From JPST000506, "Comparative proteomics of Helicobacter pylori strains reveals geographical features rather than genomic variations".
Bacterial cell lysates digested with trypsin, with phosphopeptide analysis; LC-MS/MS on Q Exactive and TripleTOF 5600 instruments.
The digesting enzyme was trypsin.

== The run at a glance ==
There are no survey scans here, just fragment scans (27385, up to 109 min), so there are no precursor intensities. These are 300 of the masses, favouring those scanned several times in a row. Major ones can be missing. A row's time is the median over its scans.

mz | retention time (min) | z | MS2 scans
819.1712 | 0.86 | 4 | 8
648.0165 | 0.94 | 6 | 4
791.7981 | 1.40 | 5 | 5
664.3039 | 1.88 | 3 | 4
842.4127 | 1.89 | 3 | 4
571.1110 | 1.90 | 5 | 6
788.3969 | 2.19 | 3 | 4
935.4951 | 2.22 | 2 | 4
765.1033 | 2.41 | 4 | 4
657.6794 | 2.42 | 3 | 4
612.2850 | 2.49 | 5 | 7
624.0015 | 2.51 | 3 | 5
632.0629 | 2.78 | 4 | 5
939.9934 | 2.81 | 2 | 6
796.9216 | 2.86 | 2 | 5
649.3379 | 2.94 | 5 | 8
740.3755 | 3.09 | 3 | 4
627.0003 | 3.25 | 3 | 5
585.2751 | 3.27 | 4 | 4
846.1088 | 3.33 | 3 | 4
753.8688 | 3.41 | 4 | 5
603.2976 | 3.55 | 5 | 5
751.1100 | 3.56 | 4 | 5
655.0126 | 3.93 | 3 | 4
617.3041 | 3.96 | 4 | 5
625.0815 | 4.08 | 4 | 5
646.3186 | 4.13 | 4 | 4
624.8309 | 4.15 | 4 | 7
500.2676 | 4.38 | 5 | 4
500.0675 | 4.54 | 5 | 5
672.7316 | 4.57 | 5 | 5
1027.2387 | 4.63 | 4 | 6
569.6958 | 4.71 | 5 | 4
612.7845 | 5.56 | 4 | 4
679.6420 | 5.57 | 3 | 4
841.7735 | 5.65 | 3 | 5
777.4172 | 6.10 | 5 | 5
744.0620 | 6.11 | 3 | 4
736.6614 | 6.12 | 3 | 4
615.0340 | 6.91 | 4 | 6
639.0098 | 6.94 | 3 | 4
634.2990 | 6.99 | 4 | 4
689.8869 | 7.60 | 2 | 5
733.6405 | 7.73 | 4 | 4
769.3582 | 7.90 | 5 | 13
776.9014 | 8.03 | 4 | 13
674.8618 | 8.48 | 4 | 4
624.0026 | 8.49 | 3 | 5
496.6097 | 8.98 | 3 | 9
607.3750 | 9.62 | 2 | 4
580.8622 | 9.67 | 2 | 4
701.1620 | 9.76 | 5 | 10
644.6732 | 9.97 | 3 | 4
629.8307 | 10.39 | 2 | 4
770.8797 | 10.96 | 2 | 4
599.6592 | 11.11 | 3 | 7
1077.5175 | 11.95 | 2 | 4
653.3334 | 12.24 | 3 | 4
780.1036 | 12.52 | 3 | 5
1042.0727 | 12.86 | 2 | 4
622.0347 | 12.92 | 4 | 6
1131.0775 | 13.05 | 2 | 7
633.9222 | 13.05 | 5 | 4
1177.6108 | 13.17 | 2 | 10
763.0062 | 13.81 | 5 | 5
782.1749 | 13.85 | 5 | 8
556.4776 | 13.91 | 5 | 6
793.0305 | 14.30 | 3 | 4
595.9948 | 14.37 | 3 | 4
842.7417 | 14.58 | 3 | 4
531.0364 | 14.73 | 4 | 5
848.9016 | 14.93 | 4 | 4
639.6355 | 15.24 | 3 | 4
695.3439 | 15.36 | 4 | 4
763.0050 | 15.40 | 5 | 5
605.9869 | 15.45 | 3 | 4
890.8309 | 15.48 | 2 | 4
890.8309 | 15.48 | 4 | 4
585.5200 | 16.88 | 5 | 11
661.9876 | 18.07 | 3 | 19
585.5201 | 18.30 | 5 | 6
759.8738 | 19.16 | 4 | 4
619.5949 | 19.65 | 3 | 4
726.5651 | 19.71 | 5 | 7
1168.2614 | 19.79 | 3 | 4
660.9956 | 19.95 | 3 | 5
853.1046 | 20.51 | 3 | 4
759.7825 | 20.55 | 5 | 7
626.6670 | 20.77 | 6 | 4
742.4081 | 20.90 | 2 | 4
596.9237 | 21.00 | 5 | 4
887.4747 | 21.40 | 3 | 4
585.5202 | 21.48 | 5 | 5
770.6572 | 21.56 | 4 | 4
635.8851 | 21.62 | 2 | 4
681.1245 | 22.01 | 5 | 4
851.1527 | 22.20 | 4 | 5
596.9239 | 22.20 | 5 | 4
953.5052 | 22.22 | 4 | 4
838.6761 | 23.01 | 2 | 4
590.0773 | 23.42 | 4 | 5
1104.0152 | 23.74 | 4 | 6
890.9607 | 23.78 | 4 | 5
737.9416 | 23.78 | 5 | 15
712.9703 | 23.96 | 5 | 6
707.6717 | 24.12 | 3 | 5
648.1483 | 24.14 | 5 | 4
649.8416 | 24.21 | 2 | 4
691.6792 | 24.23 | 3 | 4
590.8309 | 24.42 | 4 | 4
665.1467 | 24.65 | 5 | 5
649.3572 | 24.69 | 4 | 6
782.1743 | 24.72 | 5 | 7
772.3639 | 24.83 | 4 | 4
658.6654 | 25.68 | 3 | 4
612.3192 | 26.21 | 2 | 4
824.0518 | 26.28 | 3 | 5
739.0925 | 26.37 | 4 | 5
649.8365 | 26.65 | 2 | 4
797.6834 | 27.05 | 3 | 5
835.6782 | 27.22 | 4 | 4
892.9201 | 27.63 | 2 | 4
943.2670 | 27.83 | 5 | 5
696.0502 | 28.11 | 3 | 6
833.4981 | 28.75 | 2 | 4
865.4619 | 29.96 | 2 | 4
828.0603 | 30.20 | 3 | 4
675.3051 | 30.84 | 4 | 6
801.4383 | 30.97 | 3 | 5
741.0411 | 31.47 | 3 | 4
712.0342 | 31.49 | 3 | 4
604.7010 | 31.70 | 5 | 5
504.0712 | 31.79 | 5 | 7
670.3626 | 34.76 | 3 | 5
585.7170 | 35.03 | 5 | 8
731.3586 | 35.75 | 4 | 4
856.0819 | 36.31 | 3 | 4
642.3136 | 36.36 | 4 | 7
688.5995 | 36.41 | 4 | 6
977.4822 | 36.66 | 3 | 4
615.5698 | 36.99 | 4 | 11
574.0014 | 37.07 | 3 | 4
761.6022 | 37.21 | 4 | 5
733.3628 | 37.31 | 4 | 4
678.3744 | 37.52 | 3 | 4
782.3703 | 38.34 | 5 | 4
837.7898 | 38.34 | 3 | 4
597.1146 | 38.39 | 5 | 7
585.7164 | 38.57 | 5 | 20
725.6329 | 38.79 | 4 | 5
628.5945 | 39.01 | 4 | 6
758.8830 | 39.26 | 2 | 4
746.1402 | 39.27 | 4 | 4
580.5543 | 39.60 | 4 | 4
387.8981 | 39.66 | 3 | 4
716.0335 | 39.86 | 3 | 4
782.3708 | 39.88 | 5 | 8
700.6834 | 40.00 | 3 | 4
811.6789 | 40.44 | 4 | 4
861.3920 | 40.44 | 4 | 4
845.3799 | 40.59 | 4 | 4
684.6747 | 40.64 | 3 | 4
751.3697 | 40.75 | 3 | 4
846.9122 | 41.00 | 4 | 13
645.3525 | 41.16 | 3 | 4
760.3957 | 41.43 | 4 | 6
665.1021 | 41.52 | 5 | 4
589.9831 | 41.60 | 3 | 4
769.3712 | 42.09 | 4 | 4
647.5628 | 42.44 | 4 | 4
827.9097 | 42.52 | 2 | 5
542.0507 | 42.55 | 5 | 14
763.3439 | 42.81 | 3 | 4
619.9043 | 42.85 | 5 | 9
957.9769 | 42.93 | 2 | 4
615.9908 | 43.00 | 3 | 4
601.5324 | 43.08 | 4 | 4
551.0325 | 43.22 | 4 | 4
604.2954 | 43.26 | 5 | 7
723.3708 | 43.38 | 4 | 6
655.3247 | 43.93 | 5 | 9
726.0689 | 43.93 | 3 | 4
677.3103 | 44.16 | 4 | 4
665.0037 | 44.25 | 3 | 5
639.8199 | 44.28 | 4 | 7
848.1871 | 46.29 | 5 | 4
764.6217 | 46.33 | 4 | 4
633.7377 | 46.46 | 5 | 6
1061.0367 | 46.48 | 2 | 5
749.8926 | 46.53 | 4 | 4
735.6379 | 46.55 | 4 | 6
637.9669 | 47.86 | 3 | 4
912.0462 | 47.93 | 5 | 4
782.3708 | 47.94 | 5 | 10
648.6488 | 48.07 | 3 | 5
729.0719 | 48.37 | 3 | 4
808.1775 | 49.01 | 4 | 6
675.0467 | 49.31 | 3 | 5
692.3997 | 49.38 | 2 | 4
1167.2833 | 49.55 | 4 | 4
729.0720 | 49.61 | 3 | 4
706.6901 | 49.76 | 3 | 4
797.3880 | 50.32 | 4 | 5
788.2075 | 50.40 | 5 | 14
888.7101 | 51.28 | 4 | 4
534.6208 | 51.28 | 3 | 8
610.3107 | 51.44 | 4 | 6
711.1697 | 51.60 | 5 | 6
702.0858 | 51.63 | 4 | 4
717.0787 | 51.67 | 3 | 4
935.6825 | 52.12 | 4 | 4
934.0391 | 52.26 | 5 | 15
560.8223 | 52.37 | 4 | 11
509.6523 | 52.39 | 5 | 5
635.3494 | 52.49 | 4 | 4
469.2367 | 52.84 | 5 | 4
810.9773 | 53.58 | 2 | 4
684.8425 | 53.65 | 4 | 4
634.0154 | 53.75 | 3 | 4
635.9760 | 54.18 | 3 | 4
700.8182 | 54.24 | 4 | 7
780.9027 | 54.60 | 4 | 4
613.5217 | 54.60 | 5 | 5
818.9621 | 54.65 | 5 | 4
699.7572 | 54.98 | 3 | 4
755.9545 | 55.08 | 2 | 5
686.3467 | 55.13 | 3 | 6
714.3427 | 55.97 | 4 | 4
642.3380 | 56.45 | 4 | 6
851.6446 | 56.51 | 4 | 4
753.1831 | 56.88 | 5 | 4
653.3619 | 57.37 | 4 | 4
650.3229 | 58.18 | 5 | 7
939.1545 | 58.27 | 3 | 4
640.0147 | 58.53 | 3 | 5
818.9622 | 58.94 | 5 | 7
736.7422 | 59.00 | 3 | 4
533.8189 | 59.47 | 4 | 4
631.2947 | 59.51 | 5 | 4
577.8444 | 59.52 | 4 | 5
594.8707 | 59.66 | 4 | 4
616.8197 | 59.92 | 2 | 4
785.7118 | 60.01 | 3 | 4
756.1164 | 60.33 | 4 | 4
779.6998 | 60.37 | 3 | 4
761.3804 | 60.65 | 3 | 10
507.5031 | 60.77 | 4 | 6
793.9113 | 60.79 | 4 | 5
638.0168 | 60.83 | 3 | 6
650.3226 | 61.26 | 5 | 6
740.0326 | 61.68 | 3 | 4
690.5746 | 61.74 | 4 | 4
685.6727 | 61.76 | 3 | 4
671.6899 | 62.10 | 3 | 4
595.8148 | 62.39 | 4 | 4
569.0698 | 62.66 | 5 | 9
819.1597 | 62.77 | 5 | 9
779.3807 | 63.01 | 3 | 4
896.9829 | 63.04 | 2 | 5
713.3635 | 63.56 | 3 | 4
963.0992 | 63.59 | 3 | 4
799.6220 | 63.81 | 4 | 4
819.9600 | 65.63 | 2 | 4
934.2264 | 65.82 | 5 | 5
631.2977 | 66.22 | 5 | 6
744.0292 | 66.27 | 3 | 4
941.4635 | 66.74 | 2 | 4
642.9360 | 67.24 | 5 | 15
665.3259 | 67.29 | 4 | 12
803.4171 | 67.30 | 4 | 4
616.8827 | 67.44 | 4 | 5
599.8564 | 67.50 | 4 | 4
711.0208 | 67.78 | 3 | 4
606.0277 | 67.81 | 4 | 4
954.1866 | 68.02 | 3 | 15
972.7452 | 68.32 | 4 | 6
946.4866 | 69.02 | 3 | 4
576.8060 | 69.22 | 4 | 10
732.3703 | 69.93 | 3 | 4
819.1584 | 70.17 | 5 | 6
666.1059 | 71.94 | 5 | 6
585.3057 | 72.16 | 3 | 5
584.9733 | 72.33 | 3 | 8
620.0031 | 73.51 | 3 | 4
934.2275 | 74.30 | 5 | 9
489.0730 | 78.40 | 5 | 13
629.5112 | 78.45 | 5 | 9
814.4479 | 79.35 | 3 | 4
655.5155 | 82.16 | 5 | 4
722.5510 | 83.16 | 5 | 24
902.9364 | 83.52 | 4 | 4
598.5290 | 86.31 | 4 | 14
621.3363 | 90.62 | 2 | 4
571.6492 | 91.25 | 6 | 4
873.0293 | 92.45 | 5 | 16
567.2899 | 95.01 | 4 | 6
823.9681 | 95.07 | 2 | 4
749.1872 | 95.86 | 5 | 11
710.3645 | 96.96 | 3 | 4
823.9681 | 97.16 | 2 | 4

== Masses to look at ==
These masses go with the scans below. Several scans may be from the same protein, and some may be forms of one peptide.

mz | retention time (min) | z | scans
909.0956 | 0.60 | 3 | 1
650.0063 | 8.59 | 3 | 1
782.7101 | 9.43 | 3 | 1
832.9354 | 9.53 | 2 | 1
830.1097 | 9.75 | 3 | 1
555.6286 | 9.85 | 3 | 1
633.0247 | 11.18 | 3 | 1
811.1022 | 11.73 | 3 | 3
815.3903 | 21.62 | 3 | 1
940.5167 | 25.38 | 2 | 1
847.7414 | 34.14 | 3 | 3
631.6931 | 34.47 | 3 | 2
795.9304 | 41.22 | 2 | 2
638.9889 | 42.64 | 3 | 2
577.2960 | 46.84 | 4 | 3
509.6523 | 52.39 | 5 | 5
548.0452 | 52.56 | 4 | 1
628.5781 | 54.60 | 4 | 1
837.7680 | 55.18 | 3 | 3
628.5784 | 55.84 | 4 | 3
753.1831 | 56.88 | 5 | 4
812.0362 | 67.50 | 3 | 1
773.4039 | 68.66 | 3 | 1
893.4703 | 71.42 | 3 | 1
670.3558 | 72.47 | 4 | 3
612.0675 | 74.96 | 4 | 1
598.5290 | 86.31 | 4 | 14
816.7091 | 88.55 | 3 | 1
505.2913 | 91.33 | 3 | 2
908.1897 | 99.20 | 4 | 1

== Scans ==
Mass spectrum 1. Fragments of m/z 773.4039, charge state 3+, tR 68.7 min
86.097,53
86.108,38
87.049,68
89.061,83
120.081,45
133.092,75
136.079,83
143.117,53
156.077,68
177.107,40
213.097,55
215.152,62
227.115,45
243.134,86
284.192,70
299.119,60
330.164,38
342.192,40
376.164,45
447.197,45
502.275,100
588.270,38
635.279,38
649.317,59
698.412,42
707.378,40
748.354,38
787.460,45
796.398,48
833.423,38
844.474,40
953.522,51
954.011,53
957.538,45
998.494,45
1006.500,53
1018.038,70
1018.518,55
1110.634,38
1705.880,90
Identified fragments: 1705.880 (y15) | 284.192 (b3) | 1018.038 (y18++) | 156.077 (y1) | 213.097 (y2) | 86.097 (immonium L/I) | 143.117 (a2) | 953.522 (y17++) | 447.197 (y4) | 376.164 (y3) | 1110.634 (b10) | 330.164 (int(IES)) | 635.279 (y6) | 748.354 (y7)
Match: GIIESLDLLRPIYSLTSAYGH
Match confidence: near certain, 99%
Protein: S-adenosylmethionine synthase (metK, P56460)

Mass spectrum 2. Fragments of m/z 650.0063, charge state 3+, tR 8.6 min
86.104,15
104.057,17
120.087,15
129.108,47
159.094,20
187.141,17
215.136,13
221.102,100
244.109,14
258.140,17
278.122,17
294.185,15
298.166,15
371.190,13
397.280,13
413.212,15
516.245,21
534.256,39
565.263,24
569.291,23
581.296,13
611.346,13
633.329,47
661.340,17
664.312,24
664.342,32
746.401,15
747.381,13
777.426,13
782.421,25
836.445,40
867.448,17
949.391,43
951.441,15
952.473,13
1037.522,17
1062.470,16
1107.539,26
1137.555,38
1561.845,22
Identified fragments: none
Match: unknown

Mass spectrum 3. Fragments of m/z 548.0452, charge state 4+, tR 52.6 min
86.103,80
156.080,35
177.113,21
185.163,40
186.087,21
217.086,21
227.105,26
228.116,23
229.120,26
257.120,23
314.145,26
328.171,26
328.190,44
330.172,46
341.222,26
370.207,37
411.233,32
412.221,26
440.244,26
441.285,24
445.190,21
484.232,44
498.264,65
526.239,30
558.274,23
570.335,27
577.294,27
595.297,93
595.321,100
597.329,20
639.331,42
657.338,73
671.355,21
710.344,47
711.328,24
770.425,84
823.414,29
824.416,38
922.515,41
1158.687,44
Identified fragments: 595.321 (y6) | 770.425 (b7) | 657.338 (b6) | 498.264 (y5) | 710.344 (y7) | 328.190 (b3) | 639.331 (b6-H2O) | 922.515 (y9) | 185.163 (a2) | 370.207 (int(IANA)) | 411.233 (y4) | 314.145 (int(NAQ)) | 412.221 (y8++) | 445.190 (int(DLSE))
Match: IVDLSEIIANAQVIDPSALAH
Match confidence: very likely, 90%
Protein: Transcription elongation factor GreA (greA, A0AAE7DTQ2)

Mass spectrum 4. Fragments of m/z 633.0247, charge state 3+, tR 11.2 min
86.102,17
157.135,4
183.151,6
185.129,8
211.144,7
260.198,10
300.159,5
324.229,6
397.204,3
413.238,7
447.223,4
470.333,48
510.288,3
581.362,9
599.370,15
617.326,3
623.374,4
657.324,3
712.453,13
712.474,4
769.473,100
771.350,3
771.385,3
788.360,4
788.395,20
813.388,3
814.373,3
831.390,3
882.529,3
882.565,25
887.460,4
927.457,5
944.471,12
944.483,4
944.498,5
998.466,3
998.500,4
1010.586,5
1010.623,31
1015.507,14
Identified fragments: 769.473 (y7) | 470.333 (y4) | 1010.623 (y10) | 882.565 (y8) | 788.395 (b8) | 599.370 (y5) | 1015.507 (b11) | 712.453 (y6) | 260.198 (y2) | 581.362 (y5-H2O) | 185.129 (b2) | 211.144 (int(PI)) | 413.238 (b4) | 183.151 (int(PI-CO)) | 324.229 (int(PIL)) | 927.457 (b10-NH3) | 944.483 (b10) | 157.135 (a2) | 447.223 (int(ALDF)) | 998.500 (b11-NH3) | 887.460 (b9) | 617.326 (b6) | 397.204 (int(GLEP))
Match: IALDFGNGVGALGLEPILK
Match confidence: near certain, 99%
Protein: Phosphomannomutase/phosphoglucomutase (F7218_03775, A0A7K1P058)

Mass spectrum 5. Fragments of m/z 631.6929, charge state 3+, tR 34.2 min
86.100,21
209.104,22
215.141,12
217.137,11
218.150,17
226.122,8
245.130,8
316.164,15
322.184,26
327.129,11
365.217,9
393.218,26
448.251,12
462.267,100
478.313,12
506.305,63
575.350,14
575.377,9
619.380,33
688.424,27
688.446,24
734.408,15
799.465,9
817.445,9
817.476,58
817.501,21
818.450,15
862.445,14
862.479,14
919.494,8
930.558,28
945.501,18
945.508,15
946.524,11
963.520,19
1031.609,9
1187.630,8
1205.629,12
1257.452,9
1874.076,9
Identified fragments: 462.267 (y4) | 506.305 (b5) | 817.476 (y7) | 619.380 (b6) | 930.558 (y8) | 322.184 (b3) | 393.218 (b4) | 688.446 (y6) | 209.104 (b2) | 963.520 (b9) | 218.150 (y2) | 316.164 (int(PFA)) | 734.408 (b7) | 945.508 (b9-H2O) | 862.479 (b8) | 575.350 (y5) | 478.313 (a5) | 1205.629 (b11) | 799.465 (y7-H2O) | 1031.609 (y9) | 365.217 (y3) | 1187.630 (b11-H2O)
Match: AHLAIIDQTLELLPFAK
Match confidence: near certain, 99%
Protein: Probable nicotinate-nucleotide adenylyltransferase (nadD, A0A7K1NZU0)

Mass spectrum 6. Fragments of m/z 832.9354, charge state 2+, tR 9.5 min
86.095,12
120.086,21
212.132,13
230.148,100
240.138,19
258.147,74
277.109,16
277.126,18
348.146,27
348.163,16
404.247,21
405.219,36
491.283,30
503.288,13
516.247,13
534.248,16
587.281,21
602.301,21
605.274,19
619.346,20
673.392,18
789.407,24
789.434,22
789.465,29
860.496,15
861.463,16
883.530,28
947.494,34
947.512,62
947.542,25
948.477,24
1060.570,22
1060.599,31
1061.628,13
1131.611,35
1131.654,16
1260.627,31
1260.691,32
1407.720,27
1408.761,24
Identified fragments: 230.148 (a2) | 258.147 (b2) | 947.512 (y10) | 405.219 (b3) | 1260.691 (y13) | 1060.599 (y11) | 491.283 (y5) | 1407.720 (y14) | 789.434 (y8) | 587.281 (b5-H2O) | 404.247 (y4) | 619.346 (y6) | 240.138 (b2-H2O) | 534.248 (b4) | 1131.654 (y12) | 860.496 (y9) | 516.247 (b4-H2O) | 86.095 (immonium L/I)
Match: [+57.0215]-SLFEALSAGLQSSGLK
Match confidence: likely, 65%
Protein: Phosphomannomutase/phosphoglucomutase (F7218_03775, A0A7K1P058), if the peptide is right

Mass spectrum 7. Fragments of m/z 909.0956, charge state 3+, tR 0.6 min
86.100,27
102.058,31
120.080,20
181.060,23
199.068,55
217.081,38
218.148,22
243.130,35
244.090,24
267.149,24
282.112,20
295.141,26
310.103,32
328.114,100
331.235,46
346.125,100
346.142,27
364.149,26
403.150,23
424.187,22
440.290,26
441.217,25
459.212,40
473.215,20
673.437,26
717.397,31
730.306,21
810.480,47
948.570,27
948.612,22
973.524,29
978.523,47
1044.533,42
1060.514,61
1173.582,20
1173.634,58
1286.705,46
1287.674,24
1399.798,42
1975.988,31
Identified fragments: 328.114 (b3-H2O) | 346.125 (b3) | 1060.514 (y19++) | 1173.634 (y10) | 199.068 (b2-H2O) | 810.480 (y7) | 331.235 (y3) | 1286.705 (y11) | 1399.798 (y12) | 459.212 (b4) | 217.081 (b2) | 1975.988 (y17) | 346.142 (int(EAY-H2O)) | 673.437 (y6) | 364.149 (int(EAY)) | 218.148 (y2) | 473.215 (int(AYHT)) | 120.080 (immonium F)
Match: ESEIFGSN[+0.9840]SMNELLEAYHTQILAK
Match confidence: toss-up, 60%
Competing matches: ESEIFGSNSMN[+0.9840]ELLEAYHTQILAK (long shot, 30%)
Protein: Iron-sulfur cluster carrier protein (HGK51_01075, A0ABD7CBP1)

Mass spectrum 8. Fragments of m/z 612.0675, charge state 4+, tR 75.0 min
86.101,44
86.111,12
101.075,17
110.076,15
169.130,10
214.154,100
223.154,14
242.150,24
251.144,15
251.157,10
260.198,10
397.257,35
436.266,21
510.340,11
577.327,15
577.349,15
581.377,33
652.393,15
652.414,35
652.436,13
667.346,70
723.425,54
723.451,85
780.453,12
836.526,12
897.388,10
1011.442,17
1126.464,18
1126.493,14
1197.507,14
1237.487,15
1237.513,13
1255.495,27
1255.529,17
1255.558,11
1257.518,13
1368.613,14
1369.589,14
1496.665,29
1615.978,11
Identified fragments: 214.154 (a2) | 723.451 (y7) | 652.414 (y6) | 397.257 (y3) | 581.377 (y5) | 1496.665 (b13) | 242.150 (b2) | 1197.507 (b10) | 836.526 (y8) | 510.340 (y4) | 1615.978 (y15) | 260.198 (y2)
Match: [+57.0215]-ALEDNDDPNRIADLIAAALHLK
Match confidence: likely, 75%
Protein: Lon protease (lon, P55995), if the peptide is right

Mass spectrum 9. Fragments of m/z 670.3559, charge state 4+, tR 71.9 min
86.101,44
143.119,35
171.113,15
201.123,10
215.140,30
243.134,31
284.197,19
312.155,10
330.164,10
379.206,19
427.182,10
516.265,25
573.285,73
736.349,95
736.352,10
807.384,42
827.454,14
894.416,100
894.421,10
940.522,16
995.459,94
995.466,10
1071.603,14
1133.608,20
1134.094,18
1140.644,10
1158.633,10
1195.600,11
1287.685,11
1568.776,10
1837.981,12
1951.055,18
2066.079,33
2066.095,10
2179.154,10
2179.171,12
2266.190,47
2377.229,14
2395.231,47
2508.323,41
Against scan 1, the neutral mass is about 360.20 Da heavier. The peaks in common include scan 1's b3. Moved by the same mass, divided by the ion's charge: scan 1's y3 to 736.352 (y6 here), y4 to 807.384 (y7 here), y6 to 995.466 (y9 here), y15 to 2066.079 (y18 here), y17++ to 1133.608 (y20++ here).
Identified fragments: 573.285 (y5) | 2395.231 (y21) | 2266.190 (y20) | 807.384 (y7) | 2508.323 (y22) | 143.119 (a2) | 2066.079 (y18) | 243.134 (int(IE)) | 215.140 (int(LT)) | 516.265 (y4) | 1133.608 (y20++) | 284.197 (b3) | 379.206 (y3) | 1951.055 (y17) | 171.113 (b2) | 2377.229 (y21-H2O) | 1837.981 (y16) | 2179.171 (y19) | 1195.600 (y11) | 995.466 (y9) | 1568.776 (y14) | 894.421 (y8) | 330.164 (int(IES)) | 312.155 (int(IES-H2O)) | 736.352 (y6) | 201.123 (int(SL))
Match: GIIESLDLLRPIYSLTSAYGHFGR
Match confidence: near certain, 99%
Protein: S-adenosylmethionine synthase (metK, P56460)

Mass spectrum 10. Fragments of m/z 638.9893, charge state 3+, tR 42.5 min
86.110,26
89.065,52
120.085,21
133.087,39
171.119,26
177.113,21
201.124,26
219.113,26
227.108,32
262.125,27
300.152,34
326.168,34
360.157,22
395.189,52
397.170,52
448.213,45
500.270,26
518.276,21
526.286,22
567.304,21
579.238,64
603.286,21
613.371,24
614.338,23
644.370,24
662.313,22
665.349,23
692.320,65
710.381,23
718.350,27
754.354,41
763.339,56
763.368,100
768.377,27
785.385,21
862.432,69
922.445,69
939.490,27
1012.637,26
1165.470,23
Identified fragments: 862.432 (y8) | 922.445 (b9-H2O) | 692.320 (y6) | 579.238 (y5) | 397.170 (b4-H2O) | 754.354 (b7) | 300.152 (b3) | 326.168 (int(DLP)) | 360.157 (int(IMD))
Match: EGLDLPEVSLVAIMDADK
Match confidence: very likely, 90%
Protein: UvrABC system protein B (uvrB, P94846)

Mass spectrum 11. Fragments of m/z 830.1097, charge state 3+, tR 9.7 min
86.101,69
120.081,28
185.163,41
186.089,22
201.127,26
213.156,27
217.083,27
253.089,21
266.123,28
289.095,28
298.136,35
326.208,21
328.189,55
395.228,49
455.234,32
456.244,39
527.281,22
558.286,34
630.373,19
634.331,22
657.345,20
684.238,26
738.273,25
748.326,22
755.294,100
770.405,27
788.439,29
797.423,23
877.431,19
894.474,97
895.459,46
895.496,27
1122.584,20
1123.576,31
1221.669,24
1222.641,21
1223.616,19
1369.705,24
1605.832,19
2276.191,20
Identified fragments: 894.474 (y8) | 328.189 (b3) | 185.163 (a2) | 456.244 (int(QVID)) | 455.234 (y3) | 213.156 (b2) | 1221.669 (y11) | 797.423 (y7) | 634.331 (int(PSALAH[+57.0215])) | 2276.191 (y21) | 657.345 (b6) | 1122.584 (y10) | 1605.832 (y15)
Match: IVDLSEIIANAQVIDPSALAH[+57.0215]NK
Match confidence: long shot, 35%
Protein: Transcription elongation factor GreA (greA, A0AAE7DTQ2), if the peptide is right

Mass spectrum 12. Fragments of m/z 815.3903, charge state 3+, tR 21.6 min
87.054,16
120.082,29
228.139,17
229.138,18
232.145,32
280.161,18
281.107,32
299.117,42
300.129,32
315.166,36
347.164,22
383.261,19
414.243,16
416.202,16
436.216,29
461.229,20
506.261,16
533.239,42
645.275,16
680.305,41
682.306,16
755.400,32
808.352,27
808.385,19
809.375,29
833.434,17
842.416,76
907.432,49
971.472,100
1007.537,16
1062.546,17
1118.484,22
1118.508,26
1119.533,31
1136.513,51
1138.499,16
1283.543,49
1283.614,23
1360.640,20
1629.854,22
Identified fragments: 1136.513 (y9) | 1283.543 (y10) | 907.432 (y7) | 533.239 (y4) | 680.305 (y5) | 120.082 (immonium F) | 809.375 (precursor-H2O+++) | 1118.508 (y9-H2O) | 347.164 (y3) | 808.385 (y6) | 1062.546 (b10) | 87.054 (immonium N)
Match: LLSSPTVYNSVFNDVQFWDGR
Match confidence: very likely, 90%
Protein: Cytochrome C biogenesis protein CcsA (C2R72_00820, A0A2T6VX95)

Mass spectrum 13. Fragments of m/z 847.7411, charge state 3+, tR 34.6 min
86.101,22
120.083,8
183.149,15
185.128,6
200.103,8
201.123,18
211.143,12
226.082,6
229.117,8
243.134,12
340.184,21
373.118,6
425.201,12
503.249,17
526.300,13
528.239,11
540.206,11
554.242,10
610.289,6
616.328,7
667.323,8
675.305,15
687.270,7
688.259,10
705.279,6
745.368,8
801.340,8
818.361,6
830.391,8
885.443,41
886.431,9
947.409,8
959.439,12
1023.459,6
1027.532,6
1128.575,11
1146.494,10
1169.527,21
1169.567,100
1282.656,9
Identified fragments: 1169.567 (y9) | 340.184 (int(PIE)) | 503.249 (int(PIEY)) | 183.149 (int(IP-CO)) | 211.143 (int(IP)) | 425.201 (y3) | 243.134 (int(LE)) | 959.439 (y7) | 540.206 (b5-H2O) | 1146.494 (b10) | 554.242 (y4) | 688.259 (b6-NH3) | 1282.656 (y10) | 745.368 (int(PIEYLE)) | 830.391 (y6) | 947.409 (b8) | 801.340 (b7-NH3) | 120.083 (immonium F) | 667.323 (y5) | 200.103 (int(AQ)) | 616.328 (int(PIEYL)) | 687.270 (b6-H2O) | 705.279 (b6) | 818.361 (b7) | 226.082 (b2-H2O)
Match: ENEQGFLEAQIIPIEYLEYDK
Match confidence: near certain, 99%
Protein: a variant or close relative of Lon protease (lon, P55995)

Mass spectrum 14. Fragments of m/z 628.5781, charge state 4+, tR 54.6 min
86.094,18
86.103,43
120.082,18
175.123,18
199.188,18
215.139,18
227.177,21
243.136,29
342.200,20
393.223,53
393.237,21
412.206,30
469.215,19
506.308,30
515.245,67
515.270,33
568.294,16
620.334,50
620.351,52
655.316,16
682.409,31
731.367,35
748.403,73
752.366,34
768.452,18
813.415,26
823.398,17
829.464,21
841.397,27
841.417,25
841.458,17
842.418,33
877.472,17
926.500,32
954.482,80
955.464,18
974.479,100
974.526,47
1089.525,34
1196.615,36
Identified fragments: 954.482 (b10) | 748.403 (y6) | 515.245 (b5) | 393.223 (y3) | 620.351 (y5) | 1196.615 (b12) | 731.367 (y6-NH3) | 752.366 (b8-H2O) | 1089.525 (y9) | 926.500 (a10) | 506.308 (y4) | 412.206 (b9-H2O++) | 813.415 (a9) | 841.417 (b9) | 342.200 (int(ILD)) | 86.094 (immonium L/I) | 120.082 (immonium F) | 823.398 (b9-H2O)
Match: SVRGDPASALLEILDPEQNIAFR
Match confidence: very likely, 90%
Protein: a variant or close relative of Lon protease (lon, P55995)

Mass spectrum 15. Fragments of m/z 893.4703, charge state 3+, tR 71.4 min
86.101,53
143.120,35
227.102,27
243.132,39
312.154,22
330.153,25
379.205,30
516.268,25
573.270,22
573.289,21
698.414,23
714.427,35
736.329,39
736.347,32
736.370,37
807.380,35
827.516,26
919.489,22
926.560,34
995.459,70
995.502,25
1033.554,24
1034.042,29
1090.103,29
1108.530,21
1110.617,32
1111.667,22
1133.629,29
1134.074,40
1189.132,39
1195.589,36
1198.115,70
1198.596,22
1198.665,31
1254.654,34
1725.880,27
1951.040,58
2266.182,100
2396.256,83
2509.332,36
The same neutral mass as scan 9, at another charge. The peaks in common include scan 9's y4, y5, y6, y7, y9, y11, y17 and y20.
Identified fragments: 2266.182 (y20) | 995.459 (y9) | 1198.115 (y21++) | 1951.040 (y17) | 243.132 (int(IE)) | 1189.132 (y21-H2O++) | 736.370 (y13++) | 1195.589 (y11) | 143.120 (a2) | 807.380 (y7) | 1254.654 (y22++) | 736.347 (y6) | 379.205 (y3) | 1090.103 (y19++) | 516.268 (y4) | 1033.554 (y18++) | 919.489 (y16++) | 1108.530 (y10) | 573.289 (y5)
Match: GIIESLDLLRPIYSLTSAYGHFGR
Match confidence: near certain, 99%
Protein: S-adenosylmethionine synthase (metK, P56460)

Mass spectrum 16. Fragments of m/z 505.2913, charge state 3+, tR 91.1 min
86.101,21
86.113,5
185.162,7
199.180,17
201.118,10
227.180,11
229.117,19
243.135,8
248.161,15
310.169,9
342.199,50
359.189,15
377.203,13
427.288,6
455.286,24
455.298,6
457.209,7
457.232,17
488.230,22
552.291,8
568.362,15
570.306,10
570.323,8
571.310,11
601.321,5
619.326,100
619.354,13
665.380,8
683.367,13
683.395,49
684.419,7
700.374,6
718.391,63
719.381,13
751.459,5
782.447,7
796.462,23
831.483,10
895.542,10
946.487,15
Identified fragments: 619.326 (y5) | 718.391 (y6) | 342.199 (b3) | 683.395 (b6) | 455.286 (b4) | 488.230 (y4-H2O) | 229.117 (int(LD)) | 199.180 (a2) | 568.362 (b5) | 248.161 (y2) | 359.189 (y3-H2O) | 377.203 (y3) | 227.180 (b2) | 895.542 (b8) | 831.483 (y7) | 310.169 (y5++) | 243.135 (int(IE)) | 665.380 (b6-H2O) | 427.288 (a4) | 700.374 (y6-H2O) | 601.321 (y5-H2O)
Match: LLDLIDIVIEETK
Match confidence: near certain, 99%
Protein: Lon protease (lon, P55995)

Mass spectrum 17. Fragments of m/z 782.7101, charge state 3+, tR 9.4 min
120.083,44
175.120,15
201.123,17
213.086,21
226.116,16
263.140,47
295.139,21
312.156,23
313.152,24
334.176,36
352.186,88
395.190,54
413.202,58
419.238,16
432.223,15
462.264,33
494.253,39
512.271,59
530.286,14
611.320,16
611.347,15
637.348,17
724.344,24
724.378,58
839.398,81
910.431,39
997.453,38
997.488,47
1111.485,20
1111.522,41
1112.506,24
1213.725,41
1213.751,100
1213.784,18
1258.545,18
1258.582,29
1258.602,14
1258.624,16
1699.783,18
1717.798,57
Identified fragments: 839.398 (y7) | 512.271 (b5-H2O) | 413.202 (b4-H2O) | 724.378 (y6) | 1717.798 (y16) | 997.488 (y9) | 120.083 (immonium F) | 1111.522 (y10) | 910.431 (y8) | 1258.582 (y11) | 313.152 (int(PGAS)) | 312.156 (b3-H2O) | 213.086 (b2-H2O) | 1699.783 (y16-H2O) | 201.123 (int(TV)) | 637.348 (y5) | 226.116 (int(PGA)) | 419.238 (y3) | 611.347 (b6-H2O) | 175.120 (y1) | 530.286 (b5)
Match: ETVTVVPGASFFNSADSFAMIR
Match confidence: near certain, 99%
Protein: Succinyl-CoA:3-ketoacid coenzyme A transferase subunit B (F7218_07415, A0A7K1P2N7)

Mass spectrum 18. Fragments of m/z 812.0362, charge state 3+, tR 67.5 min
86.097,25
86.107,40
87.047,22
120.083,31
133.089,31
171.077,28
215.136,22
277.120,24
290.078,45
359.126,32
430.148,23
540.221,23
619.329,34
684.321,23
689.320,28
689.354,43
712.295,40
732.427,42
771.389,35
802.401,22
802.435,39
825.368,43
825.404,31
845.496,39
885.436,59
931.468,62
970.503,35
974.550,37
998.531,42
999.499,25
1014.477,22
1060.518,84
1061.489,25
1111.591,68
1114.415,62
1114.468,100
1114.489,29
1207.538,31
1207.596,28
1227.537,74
Identified fragments: none
Match: unknown

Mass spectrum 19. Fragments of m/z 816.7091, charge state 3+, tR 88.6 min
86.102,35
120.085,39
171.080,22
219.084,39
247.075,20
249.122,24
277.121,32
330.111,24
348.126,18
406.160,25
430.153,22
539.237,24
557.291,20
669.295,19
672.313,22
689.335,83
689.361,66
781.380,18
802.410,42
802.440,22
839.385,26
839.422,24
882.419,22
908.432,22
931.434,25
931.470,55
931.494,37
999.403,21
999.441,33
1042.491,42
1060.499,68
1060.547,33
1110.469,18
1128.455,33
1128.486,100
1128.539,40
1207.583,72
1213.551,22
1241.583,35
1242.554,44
Identified fragments: 1128.486 (b9) | 689.335 (y6) | 1207.583 (y10) | 1060.499 (y9) | 931.470 (y8) | 1042.491 (y9-H2O) | 219.084 (a2) | 1241.583 (b10) | 999.441 (b8) | 277.121 (int(FE)) | 406.160 (int(FEE)) | 330.111 (b3-H2O) | 249.122 (int(FE-CO)) | 539.237 (int(AH[+57.0215]LC[+57.0215])) | 839.422 (b7) | 672.313 (y6-NH3) | 802.440 (y7) | 557.291 (y5-H2O) | 247.075 (b2) | 1110.469 (b9-H2O) | 348.126 (b3)
Match: DMTIAH[+57.0215]LC[+57.0215]EIFEEINEDALK
Match confidence: toss-up, 60%
Protein: 2-oxoacid:ferredoxin oxidoreductase subunit alpha (RGC53_05220, A0A293SDE7), if the peptide is right

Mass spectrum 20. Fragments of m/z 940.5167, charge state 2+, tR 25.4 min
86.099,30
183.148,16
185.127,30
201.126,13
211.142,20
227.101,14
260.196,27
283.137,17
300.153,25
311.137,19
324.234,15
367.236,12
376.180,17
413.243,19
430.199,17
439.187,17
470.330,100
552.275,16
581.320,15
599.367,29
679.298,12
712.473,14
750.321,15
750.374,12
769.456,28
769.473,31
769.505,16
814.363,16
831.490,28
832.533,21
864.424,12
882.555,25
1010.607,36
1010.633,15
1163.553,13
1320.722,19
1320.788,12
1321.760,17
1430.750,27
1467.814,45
Against scan 4, this peptide measures about 17.03 Da lighter. Recurring here: that scan's b2, b4, y2, y4, y5, y7, y8 and y10.
Identified fragments: 470.330 (y4) | 1467.814 (y15) | 769.473 (y7) | 185.127 (b2) | 86.099 (immonium L/I) | 599.367 (y5) | 260.196 (y2) | 300.153 (int(ALD)) | 882.555 (y8) | 211.142 (int(PI)) | 1320.722 (y14) | 413.243 (b4) | 183.148 (int(PI-CO)) | 1010.633 (y10) | 712.473 (y6) | 227.101 (int(EP))
Match: IALDFGN[-17.0265]GVGALGLEPILK
Match confidence: likely, 70%
Protein: Phosphomannomutase/phosphoglucomutase (F7218_03775, A0A7K1P058), if the peptide is right

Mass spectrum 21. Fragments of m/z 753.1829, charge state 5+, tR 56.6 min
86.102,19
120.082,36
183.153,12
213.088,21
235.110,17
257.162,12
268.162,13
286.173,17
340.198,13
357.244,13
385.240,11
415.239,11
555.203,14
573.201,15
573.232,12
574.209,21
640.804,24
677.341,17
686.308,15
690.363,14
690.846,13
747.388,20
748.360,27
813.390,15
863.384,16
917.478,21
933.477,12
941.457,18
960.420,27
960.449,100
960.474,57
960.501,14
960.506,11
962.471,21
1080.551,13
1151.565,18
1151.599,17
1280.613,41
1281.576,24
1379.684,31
Identified fragments: 960.474 (y9) | 120.082 (immonium F) | 677.341 (y6) | 286.173 (b3) | 268.162 (b3-H2O) | 1080.551 (b10-H2O) | 257.162 (y2-H2O) | 933.477 (b9-H2O) | 385.240 (b4)
Match: VSVVFQSFGFVPIETPHLEYAEVLLPDASSDIQK
Match confidence: toss-up, 60%
Protein: a variant or close relative of Histidine--tRNA ligase (hisS, P56455), if the peptide is right

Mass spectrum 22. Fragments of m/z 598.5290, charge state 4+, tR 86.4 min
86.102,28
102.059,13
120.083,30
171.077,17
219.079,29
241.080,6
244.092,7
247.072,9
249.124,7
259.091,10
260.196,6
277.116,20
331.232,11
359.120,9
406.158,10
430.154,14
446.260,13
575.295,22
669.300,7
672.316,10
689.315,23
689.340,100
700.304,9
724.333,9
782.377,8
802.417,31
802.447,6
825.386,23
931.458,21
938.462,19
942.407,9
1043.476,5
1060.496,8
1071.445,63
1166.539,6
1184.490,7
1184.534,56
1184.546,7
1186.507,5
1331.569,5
Identified fragments: 689.340 (y6) | 1071.445 (b9) | 802.417 (y7) | 120.083 (immonium F) | 219.079 (a2) | 575.295 (y5) | 931.458 (y8) | 277.116 (int(FE)) | 430.154 (int(NEDA)) | 446.260 (y4) | 331.232 (y3) | 406.158 (int(FEE)) | 672.316 (y6-NH3) | 259.091 (int(EE)) | 247.072 (b2) | 942.407 (b8) | 1060.496 (y9) | 782.377 (b7) | 244.092 (int(NE)) | 669.300 (b6) | 1184.546 (b10) | 241.080 (int(EE-H2O)) | 1166.539 (b10-H2O) | 260.196 (y2) | 1043.476 (y9-NH3)
Match: DMTIAHLC[+57.0215]EIFEEINEDALK
Match confidence: near certain, 99%
Protein: 2-oxoacid:ferredoxin oxidoreductase subunit alpha (RGC53_05220, A0A293SDE7)

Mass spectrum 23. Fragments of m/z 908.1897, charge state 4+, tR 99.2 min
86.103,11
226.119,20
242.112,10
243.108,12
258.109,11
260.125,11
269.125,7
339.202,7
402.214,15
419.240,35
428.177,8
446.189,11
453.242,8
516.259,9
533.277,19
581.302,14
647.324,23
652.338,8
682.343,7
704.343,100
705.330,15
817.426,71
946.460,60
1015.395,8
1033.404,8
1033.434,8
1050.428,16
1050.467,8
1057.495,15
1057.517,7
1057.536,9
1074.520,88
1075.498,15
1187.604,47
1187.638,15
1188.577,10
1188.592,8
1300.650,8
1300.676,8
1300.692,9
Identified fragments: 704.343 (y6) | 1074.520 (y9) | 817.426 (y7) | 946.460 (y8) | 1187.604 (y10) | 419.240 (y3) | 647.324 (y5) | 226.119 (int(PQ)) | 533.277 (y4) | 402.214 (y3-NH3) | 581.302 (int(PQINQ)) | 243.108 (int(NQ)) | 446.189 (b5) | 260.125 (b3) | 258.109 (int(QE)) | 242.112 (b3-H2O) | 1300.692 (y11) | 516.259 (y4-NH3) | 453.242 (int(PQIN)) | 1050.467 (b10) | 428.177 (b5-H2O) | 652.338 (int(PQINQA)) | 1033.434 (b10-NH3) | 339.202 (int(PQI)) | 1057.517 (y9-NH3)
Match: TSAADFNNQTPQINQAQTLANTLIQELGNNPFR
Match confidence: very likely, 90%
Protein: HopQ (hopQ, Q3KRX2)

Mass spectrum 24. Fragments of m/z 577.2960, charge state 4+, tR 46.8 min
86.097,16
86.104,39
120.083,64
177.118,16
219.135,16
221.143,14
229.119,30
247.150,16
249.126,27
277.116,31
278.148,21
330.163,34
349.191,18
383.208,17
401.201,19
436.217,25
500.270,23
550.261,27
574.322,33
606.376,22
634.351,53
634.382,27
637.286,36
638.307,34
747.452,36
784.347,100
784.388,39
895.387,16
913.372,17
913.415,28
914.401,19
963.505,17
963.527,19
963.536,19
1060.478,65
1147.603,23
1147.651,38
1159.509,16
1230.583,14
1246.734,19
Identified fragments: 1060.478 (y9) | 120.083 (immonium F) | 1147.651 (b11) | 637.286 (y6) | 747.452 (b7) | 574.322 (b11++) | 913.415 (y8) | 550.261 (y5) | 278.148 (y2) | 1246.734 (b12) | 401.201 (int(TDLA)) | 963.527 (b9) | 349.191 (y3) | 86.097 (immonium L/I) | 895.387 (y8-H2O) | 1230.583 (y11)
Match: GVVHQLITDLAVFEFSSNAMK
Match confidence: near certain, 99%
Protein: a variant or close relative of Succinyl-CoA:3-ketoacid coenzyme A transferase subunit B (F7218_07415, A0A7K1P2N7)

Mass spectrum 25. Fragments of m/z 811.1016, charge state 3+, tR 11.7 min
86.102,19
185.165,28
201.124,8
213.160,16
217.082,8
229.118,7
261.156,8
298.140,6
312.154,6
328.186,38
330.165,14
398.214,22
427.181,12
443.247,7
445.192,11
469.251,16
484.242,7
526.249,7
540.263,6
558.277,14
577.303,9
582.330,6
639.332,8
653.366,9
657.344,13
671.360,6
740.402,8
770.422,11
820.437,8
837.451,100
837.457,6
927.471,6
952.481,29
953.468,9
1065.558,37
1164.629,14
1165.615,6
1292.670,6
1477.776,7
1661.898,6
Relative to scan 3, this peptide measures about 242.13 Da heavier. Shared peaks include scan 3's b3, b6 and b7. Shifted by that mass: scan 3's y4 to 653.366 (y6 here), y5 to 740.402 (y7 here), y6 to 837.457 (y8 here), y7 to 952.481 (y9 here), y9 to 1164.629 (y11 here).
Identified fragments: 328.186 (b3) | 1065.558 (y10) | 952.481 (y9) | 185.165 (a2) | 398.214 (y3) | 469.251 (y4) | 213.160 (b2) | 330.165 (int(LSE)) | 1164.629 (y11) | 657.344 (b6) | 770.422 (b7) | 445.192 (int(DLSE)) | 653.366 (y6) | 201.124 (int(LS)) | 217.082 (int(SE)) | 820.437 (y8-NH3) | 639.332 (b6-H2O) | 261.156 (y2) | 740.402 (y7) | 1477.776 (y14) | 443.247 (int(LSEI)) | 229.118 (int(DL)) | 582.330 (y5) | 312.154 (int(LSE-H2O)) | 1661.898 (y16) | 837.457 (y8)
Match: IVDLSEIIANAQVIDPSALAHNK
Match confidence: near certain, 99%
Protein: Transcription elongation factor GreA (greA, A0AAE7DTQ2)

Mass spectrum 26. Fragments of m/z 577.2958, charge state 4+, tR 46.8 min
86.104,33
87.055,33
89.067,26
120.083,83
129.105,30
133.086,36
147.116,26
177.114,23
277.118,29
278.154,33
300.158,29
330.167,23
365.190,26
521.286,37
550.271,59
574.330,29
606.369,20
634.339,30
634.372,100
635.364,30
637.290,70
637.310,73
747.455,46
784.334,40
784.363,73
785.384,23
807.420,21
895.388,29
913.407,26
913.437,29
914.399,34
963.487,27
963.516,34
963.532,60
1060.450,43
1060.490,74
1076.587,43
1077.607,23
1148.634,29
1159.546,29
Same precursor as scan 24 and at about the same time. The peaks in common include that scan's b7, b9, b11++, y2, y5, y6, y8 and y9.
Identified fragments: 634.372 (b6) | 120.083 (immonium F) | 1060.490 (y9) | 784.363 (y7) | 637.290 (y6) | 963.532 (b9) | 550.271 (y5) | 747.455 (b7) | 521.286 (b5) | 87.055 (immonium N) | 278.154 (y2) | 129.105 (a2) | 277.118 (int(FE)) | 300.158 (int(DLA)) | 574.330 (b11++) | 895.388 (y8-H2O) | 1159.546 (y10) | 147.116 (y1) | 913.407 (y8) | 330.167 (int(ITD))
Match: GVVHQLITDLAVFEFSSNAMK
Match confidence: near certain, 99%
Protein: a variant or close relative of Succinyl-CoA:3-ketoacid coenzyme A transferase subunit B (F7218_07415, A0A7K1P2N7)

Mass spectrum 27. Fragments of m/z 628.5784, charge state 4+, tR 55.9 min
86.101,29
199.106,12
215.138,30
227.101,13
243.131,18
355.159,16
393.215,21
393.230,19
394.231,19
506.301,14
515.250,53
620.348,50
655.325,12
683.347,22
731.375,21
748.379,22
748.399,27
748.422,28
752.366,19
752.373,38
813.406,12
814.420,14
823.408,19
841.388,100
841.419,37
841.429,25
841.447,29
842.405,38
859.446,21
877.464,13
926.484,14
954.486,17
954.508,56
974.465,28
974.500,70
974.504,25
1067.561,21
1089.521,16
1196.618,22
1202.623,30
Same precursor as scan 14. Shared peaks include that scan's b5, b9, b12, y3, y4, y5, y6 and y9.
Identified fragments: 954.508 (b10) | 515.250 (b5) | 620.348 (y5) | 841.419 (b9) | 1202.623 (y10) | 748.399 (y6) | 974.504 (y8) | 1196.618 (b12) | 683.347 (b7) | 731.375 (y6-NH3) | 859.446 (y7-H2O) | 752.366 (b8-H2O) | 393.230 (y3) | 823.408 (b9-H2O) | 355.159 (int(PEQ)) | 1089.521 (y9) | 506.301 (y4) | 227.101 (int(PE)) | 877.464 (y7) | 199.106 (int(PE-CO))
Match: SVRGDPASALLEILDPEQNIAFR
Match confidence: near certain, 99%
Protein: a variant or close relative of Lon protease (lon, P55995)

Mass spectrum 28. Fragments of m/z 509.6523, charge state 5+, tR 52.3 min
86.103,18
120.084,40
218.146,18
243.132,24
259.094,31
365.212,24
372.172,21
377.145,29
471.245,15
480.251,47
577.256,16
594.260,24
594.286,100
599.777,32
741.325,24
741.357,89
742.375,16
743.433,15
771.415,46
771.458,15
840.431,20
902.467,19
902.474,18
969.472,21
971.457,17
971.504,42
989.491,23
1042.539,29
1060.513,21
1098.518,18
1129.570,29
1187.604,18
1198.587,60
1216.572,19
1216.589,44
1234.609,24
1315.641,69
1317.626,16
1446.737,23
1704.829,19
Identified fragments: 594.286 (y5) | 741.357 (y6) | 1315.641 (b13-H2O) | 480.251 (y4) | 771.415 (b7) | 1216.589 (b12-H2O) | 971.504 (b9-H2O) | 259.094 (int(EE)) | 377.145 (int(FND)) | 1129.570 (b11-H2O) | 1042.539 (b10-H2O) | 1234.609 (b12) | 365.212 (y3) | 243.132 (int(IE)) | 1446.737 (b14) | 989.491 (b9) | 969.472 (y8) | 840.431 (y7) | 902.467 (b8) | 1704.829 (b16) | 218.146 (y2) | 1098.518 (y9) | 577.256 (y5-NH3) | 471.245 (int(VIEE)) | 743.433 (a7)
Match: AQLHHAIMSASSVIEEVFNDFAK
Match confidence: near certain, 99%
Protein: 2-oxoacid:ferredoxin oxidoreductase subunit alpha (RGC53_05220, A0A293SDE7)

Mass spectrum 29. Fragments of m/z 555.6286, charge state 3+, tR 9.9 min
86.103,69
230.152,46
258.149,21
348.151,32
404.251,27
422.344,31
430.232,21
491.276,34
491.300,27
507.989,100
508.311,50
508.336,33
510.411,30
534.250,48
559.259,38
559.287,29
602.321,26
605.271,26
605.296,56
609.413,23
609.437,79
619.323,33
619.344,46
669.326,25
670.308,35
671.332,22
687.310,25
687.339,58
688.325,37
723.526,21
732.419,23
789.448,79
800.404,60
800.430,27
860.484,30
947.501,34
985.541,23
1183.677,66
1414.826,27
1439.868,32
Identified fragments: 789.448 (y8) | 605.296 (b5) | 534.250 (b4) | 230.152 (a2) | 619.344 (y6) | 491.276 (y5) | 947.501 (y10) | 860.484 (y9) | 404.251 (y4) | 602.321 (y6-NH3) | 732.419 (y7) | 258.149 (b2)
Match: [+57.0215]-SLFEALSAGLQSSGLK
Match confidence: likely, 70%
Protein: Phosphomannomutase/phosphoglucomutase (F7218_03775, A0A7K1P058), if the peptide is right

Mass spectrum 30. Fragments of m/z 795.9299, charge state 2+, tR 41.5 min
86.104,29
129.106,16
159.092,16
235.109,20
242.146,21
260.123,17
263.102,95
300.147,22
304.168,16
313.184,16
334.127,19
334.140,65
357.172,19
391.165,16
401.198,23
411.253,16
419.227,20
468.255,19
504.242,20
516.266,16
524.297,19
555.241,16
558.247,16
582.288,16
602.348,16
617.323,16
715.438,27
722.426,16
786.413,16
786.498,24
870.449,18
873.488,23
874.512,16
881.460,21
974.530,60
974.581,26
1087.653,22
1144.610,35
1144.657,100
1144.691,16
Identified fragments: 1144.657 (y11) | 263.102 (b2) | 334.140 (b3) | 715.438 (y6) | 873.488 (y8) | 1087.653 (y10) | 504.242 (b5) | 235.109 (a2) | 260.123 (int(TSA)) | 313.184 (int(ALQ)) | 617.323 (b6) | 602.348 (y5)
Match: FDAIGLTSALQDLVK
Match confidence: near certain, 99%
Protein: LTA synthase family protein (C2842_03005, A0AAC8N0C4)

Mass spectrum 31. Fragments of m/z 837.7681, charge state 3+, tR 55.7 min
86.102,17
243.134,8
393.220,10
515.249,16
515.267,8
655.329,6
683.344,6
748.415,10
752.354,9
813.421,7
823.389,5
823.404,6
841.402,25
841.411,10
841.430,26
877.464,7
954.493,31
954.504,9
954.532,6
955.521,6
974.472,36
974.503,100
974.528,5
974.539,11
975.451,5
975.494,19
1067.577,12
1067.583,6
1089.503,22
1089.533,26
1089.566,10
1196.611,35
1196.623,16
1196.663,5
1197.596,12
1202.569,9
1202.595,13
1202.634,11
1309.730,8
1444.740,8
Same neutral mass as scan 14, at another charge. Recurring here: scan 14's b5, b9, b10, b12, y3, y6 and y9.
Identified fragments: 974.503 (y8) | 1089.533 (y9) | 1196.623 (b12) | 515.249 (b5) | 1202.634 (y10) | 841.411 (b9) | 393.220 (y3) | 748.415 (y6) | 752.354 (b8-H2O) | 954.504 (b10) | 243.134 (int(LE)) | 1309.730 (b13) | 1444.740 (y12) | 877.464 (y7) | 813.421 (a9) | 823.404 (b9-H2O) | 683.344 (b7) | 1067.583 (b11)
Match: SVRGDPASALLEILDPEQNIAFR
Match confidence: near certain, 99%
Protein: a variant or close relative of Lon protease (lon, P55995)

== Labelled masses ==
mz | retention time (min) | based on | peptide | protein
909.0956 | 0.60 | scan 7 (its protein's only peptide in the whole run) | ESEIFGSN[+0.9840]SMNELLEAYHTQILAK (site uncertain) | Iron-sulfur cluster carrier protein (A0ABD7CBP1) (rests on one peptide)
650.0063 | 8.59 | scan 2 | unknown | -
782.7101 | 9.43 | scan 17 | ETVTVVPGASFFNSADSFAMIR | Succinyl-CoA:3-ketoacid coenzyme A transferase subunit B (A0A7K1P2N7)
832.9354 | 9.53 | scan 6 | [+57.0215]-SLFEALSAGLQSSGLK (uncertain) | Phosphomannomutase/phosphoglucomutase (A0A7K1P058), if the peptide is right
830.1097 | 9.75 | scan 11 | IVDLSEIIANAQVIDPSALAH[+57.0215]NK (only a guess) | greA, if the peptide is right
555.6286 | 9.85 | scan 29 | [+57.0215]-SLFEALSAGLQSSGLK (uncertain) | Phosphomannomutase/phosphoglucomutase (A0A7K1P058), if the peptide is right
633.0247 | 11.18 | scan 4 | IALDFGNGVGALGLEPILK | Phosphomannomutase/phosphoglucomutase (A0A7K1P058)
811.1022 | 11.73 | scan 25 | IVDLSEIIANAQVIDPSALAHNK | greA
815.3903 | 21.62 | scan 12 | LLSSPTVYNSVFNDVQFWDGR | Cytochrome C biogenesis protein CcsA (A0A2T6VX95)
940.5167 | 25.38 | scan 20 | IALDFGN[-17.0265]GVGALGLEPILK (uncertain) | Phosphomannomutase/phosphoglucomutase (A0A7K1P058), if the peptide is right
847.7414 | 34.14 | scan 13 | ENEQGFLEAQIIPIEYLEYDK | a variant or close relative of lon
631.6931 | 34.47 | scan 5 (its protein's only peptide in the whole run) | AHLAIIDQTLELLPFAK | nadD (rests on one peptide)
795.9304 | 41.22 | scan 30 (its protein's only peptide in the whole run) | FDAIGLTSALQDLVK | LTA synthase family protein (A0AAC8N0C4) (rests on one peptide)
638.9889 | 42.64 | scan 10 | EGLDLPEVSLVAIMDADK | uvrB
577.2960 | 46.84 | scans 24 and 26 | GVVHQLITDLAVFEFSSNAMK | a variant or close relative of Succinyl-CoA:3-ketoacid coenzyme A transferase subunit B (A0A7K1P2N7)
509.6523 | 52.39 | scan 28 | AQLHHAIMSASSVIEEVFNDFAK | 2-oxoacid:ferredoxin oxidoreductase subunit alpha (A0A293SDE7)
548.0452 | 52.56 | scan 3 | IVDLSEIIANAQVIDPSALAH | greA
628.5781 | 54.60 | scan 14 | SVRGDPASALLEILDPEQNIAFR | a variant or close relative of lon
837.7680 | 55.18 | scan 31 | SVRGDPASALLEILDPEQNIAFR | a variant or close relative of lon
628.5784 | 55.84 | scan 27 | SVRGDPASALLEILDPEQNIAFR | a variant or close relative of lon
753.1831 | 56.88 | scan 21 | VSVVFQSFGFVPIETPHLEYAEVLLPDASSDIQK (uncertain) | a variant or close relative of hisS, if the peptide is right
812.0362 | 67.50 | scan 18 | unknown | -
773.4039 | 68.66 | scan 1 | GIIESLDLLRPIYSLTSAYGH | metK
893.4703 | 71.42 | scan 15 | GIIESLDLLRPIYSLTSAYGHFGR | metK
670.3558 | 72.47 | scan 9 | GIIESLDLLRPIYSLTSAYGHFGR | metK
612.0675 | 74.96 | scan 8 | [+57.0215]-ALEDNDDPNRIADLIAAALHLK (uncertain) | lon, if the peptide is right
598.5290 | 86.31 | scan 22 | DMTIAHLC[+57.0215]EIFEEINEDALK | 2-oxoacid:ferredoxin oxidoreductase subunit alpha (A0A293SDE7)
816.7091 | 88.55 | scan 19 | DMTIAH[+57.0215]LC[+57.0215]EIFEEINEDALK (uncertain) | 2-oxoacid:ferredoxin oxidoreductase subunit alpha (A0A293SDE7), if the peptide is right
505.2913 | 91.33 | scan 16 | LLDLIDIVIEETK | lon
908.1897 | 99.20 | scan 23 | TSAADFNNQTPQINQAQTLANTLIQELGNNPFR | hopQ

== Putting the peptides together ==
- Scans 1, 9 and 15: 2 peptides of S-adenosylmethionine synthase (metK, P56460). These scans cover residues 340-363 of its 385 residues.
- Scans 3 and 25: 2 peptides of Transcription elongation factor GreA (greA, A0AAE7DTQ2). These scans cover residues 62-84 of its 164 residues. Scan 11 may belong here too.
- Scans 13, 14, 16, 27 and 31: 3 peptides of Lon protease (lon, P55995) or of its close relatives. Scan 8 may belong here too.
- Scans 17, 24 and 26: 2 peptides of Succinyl-CoA:3-ketoacid coenzyme A transferase subunit B (F7218_07415, A0A7K1P2N7) or of its close relatives.
- Scans 22 and 28: 2 peptides of 2-oxoacid:ferredoxin oxidoreductase subunit alpha (RGC53_05220, A0A293SDE7). These scans cover residues 229-251 and 367-386 of its 407 residues. Scan 19 may belong here too.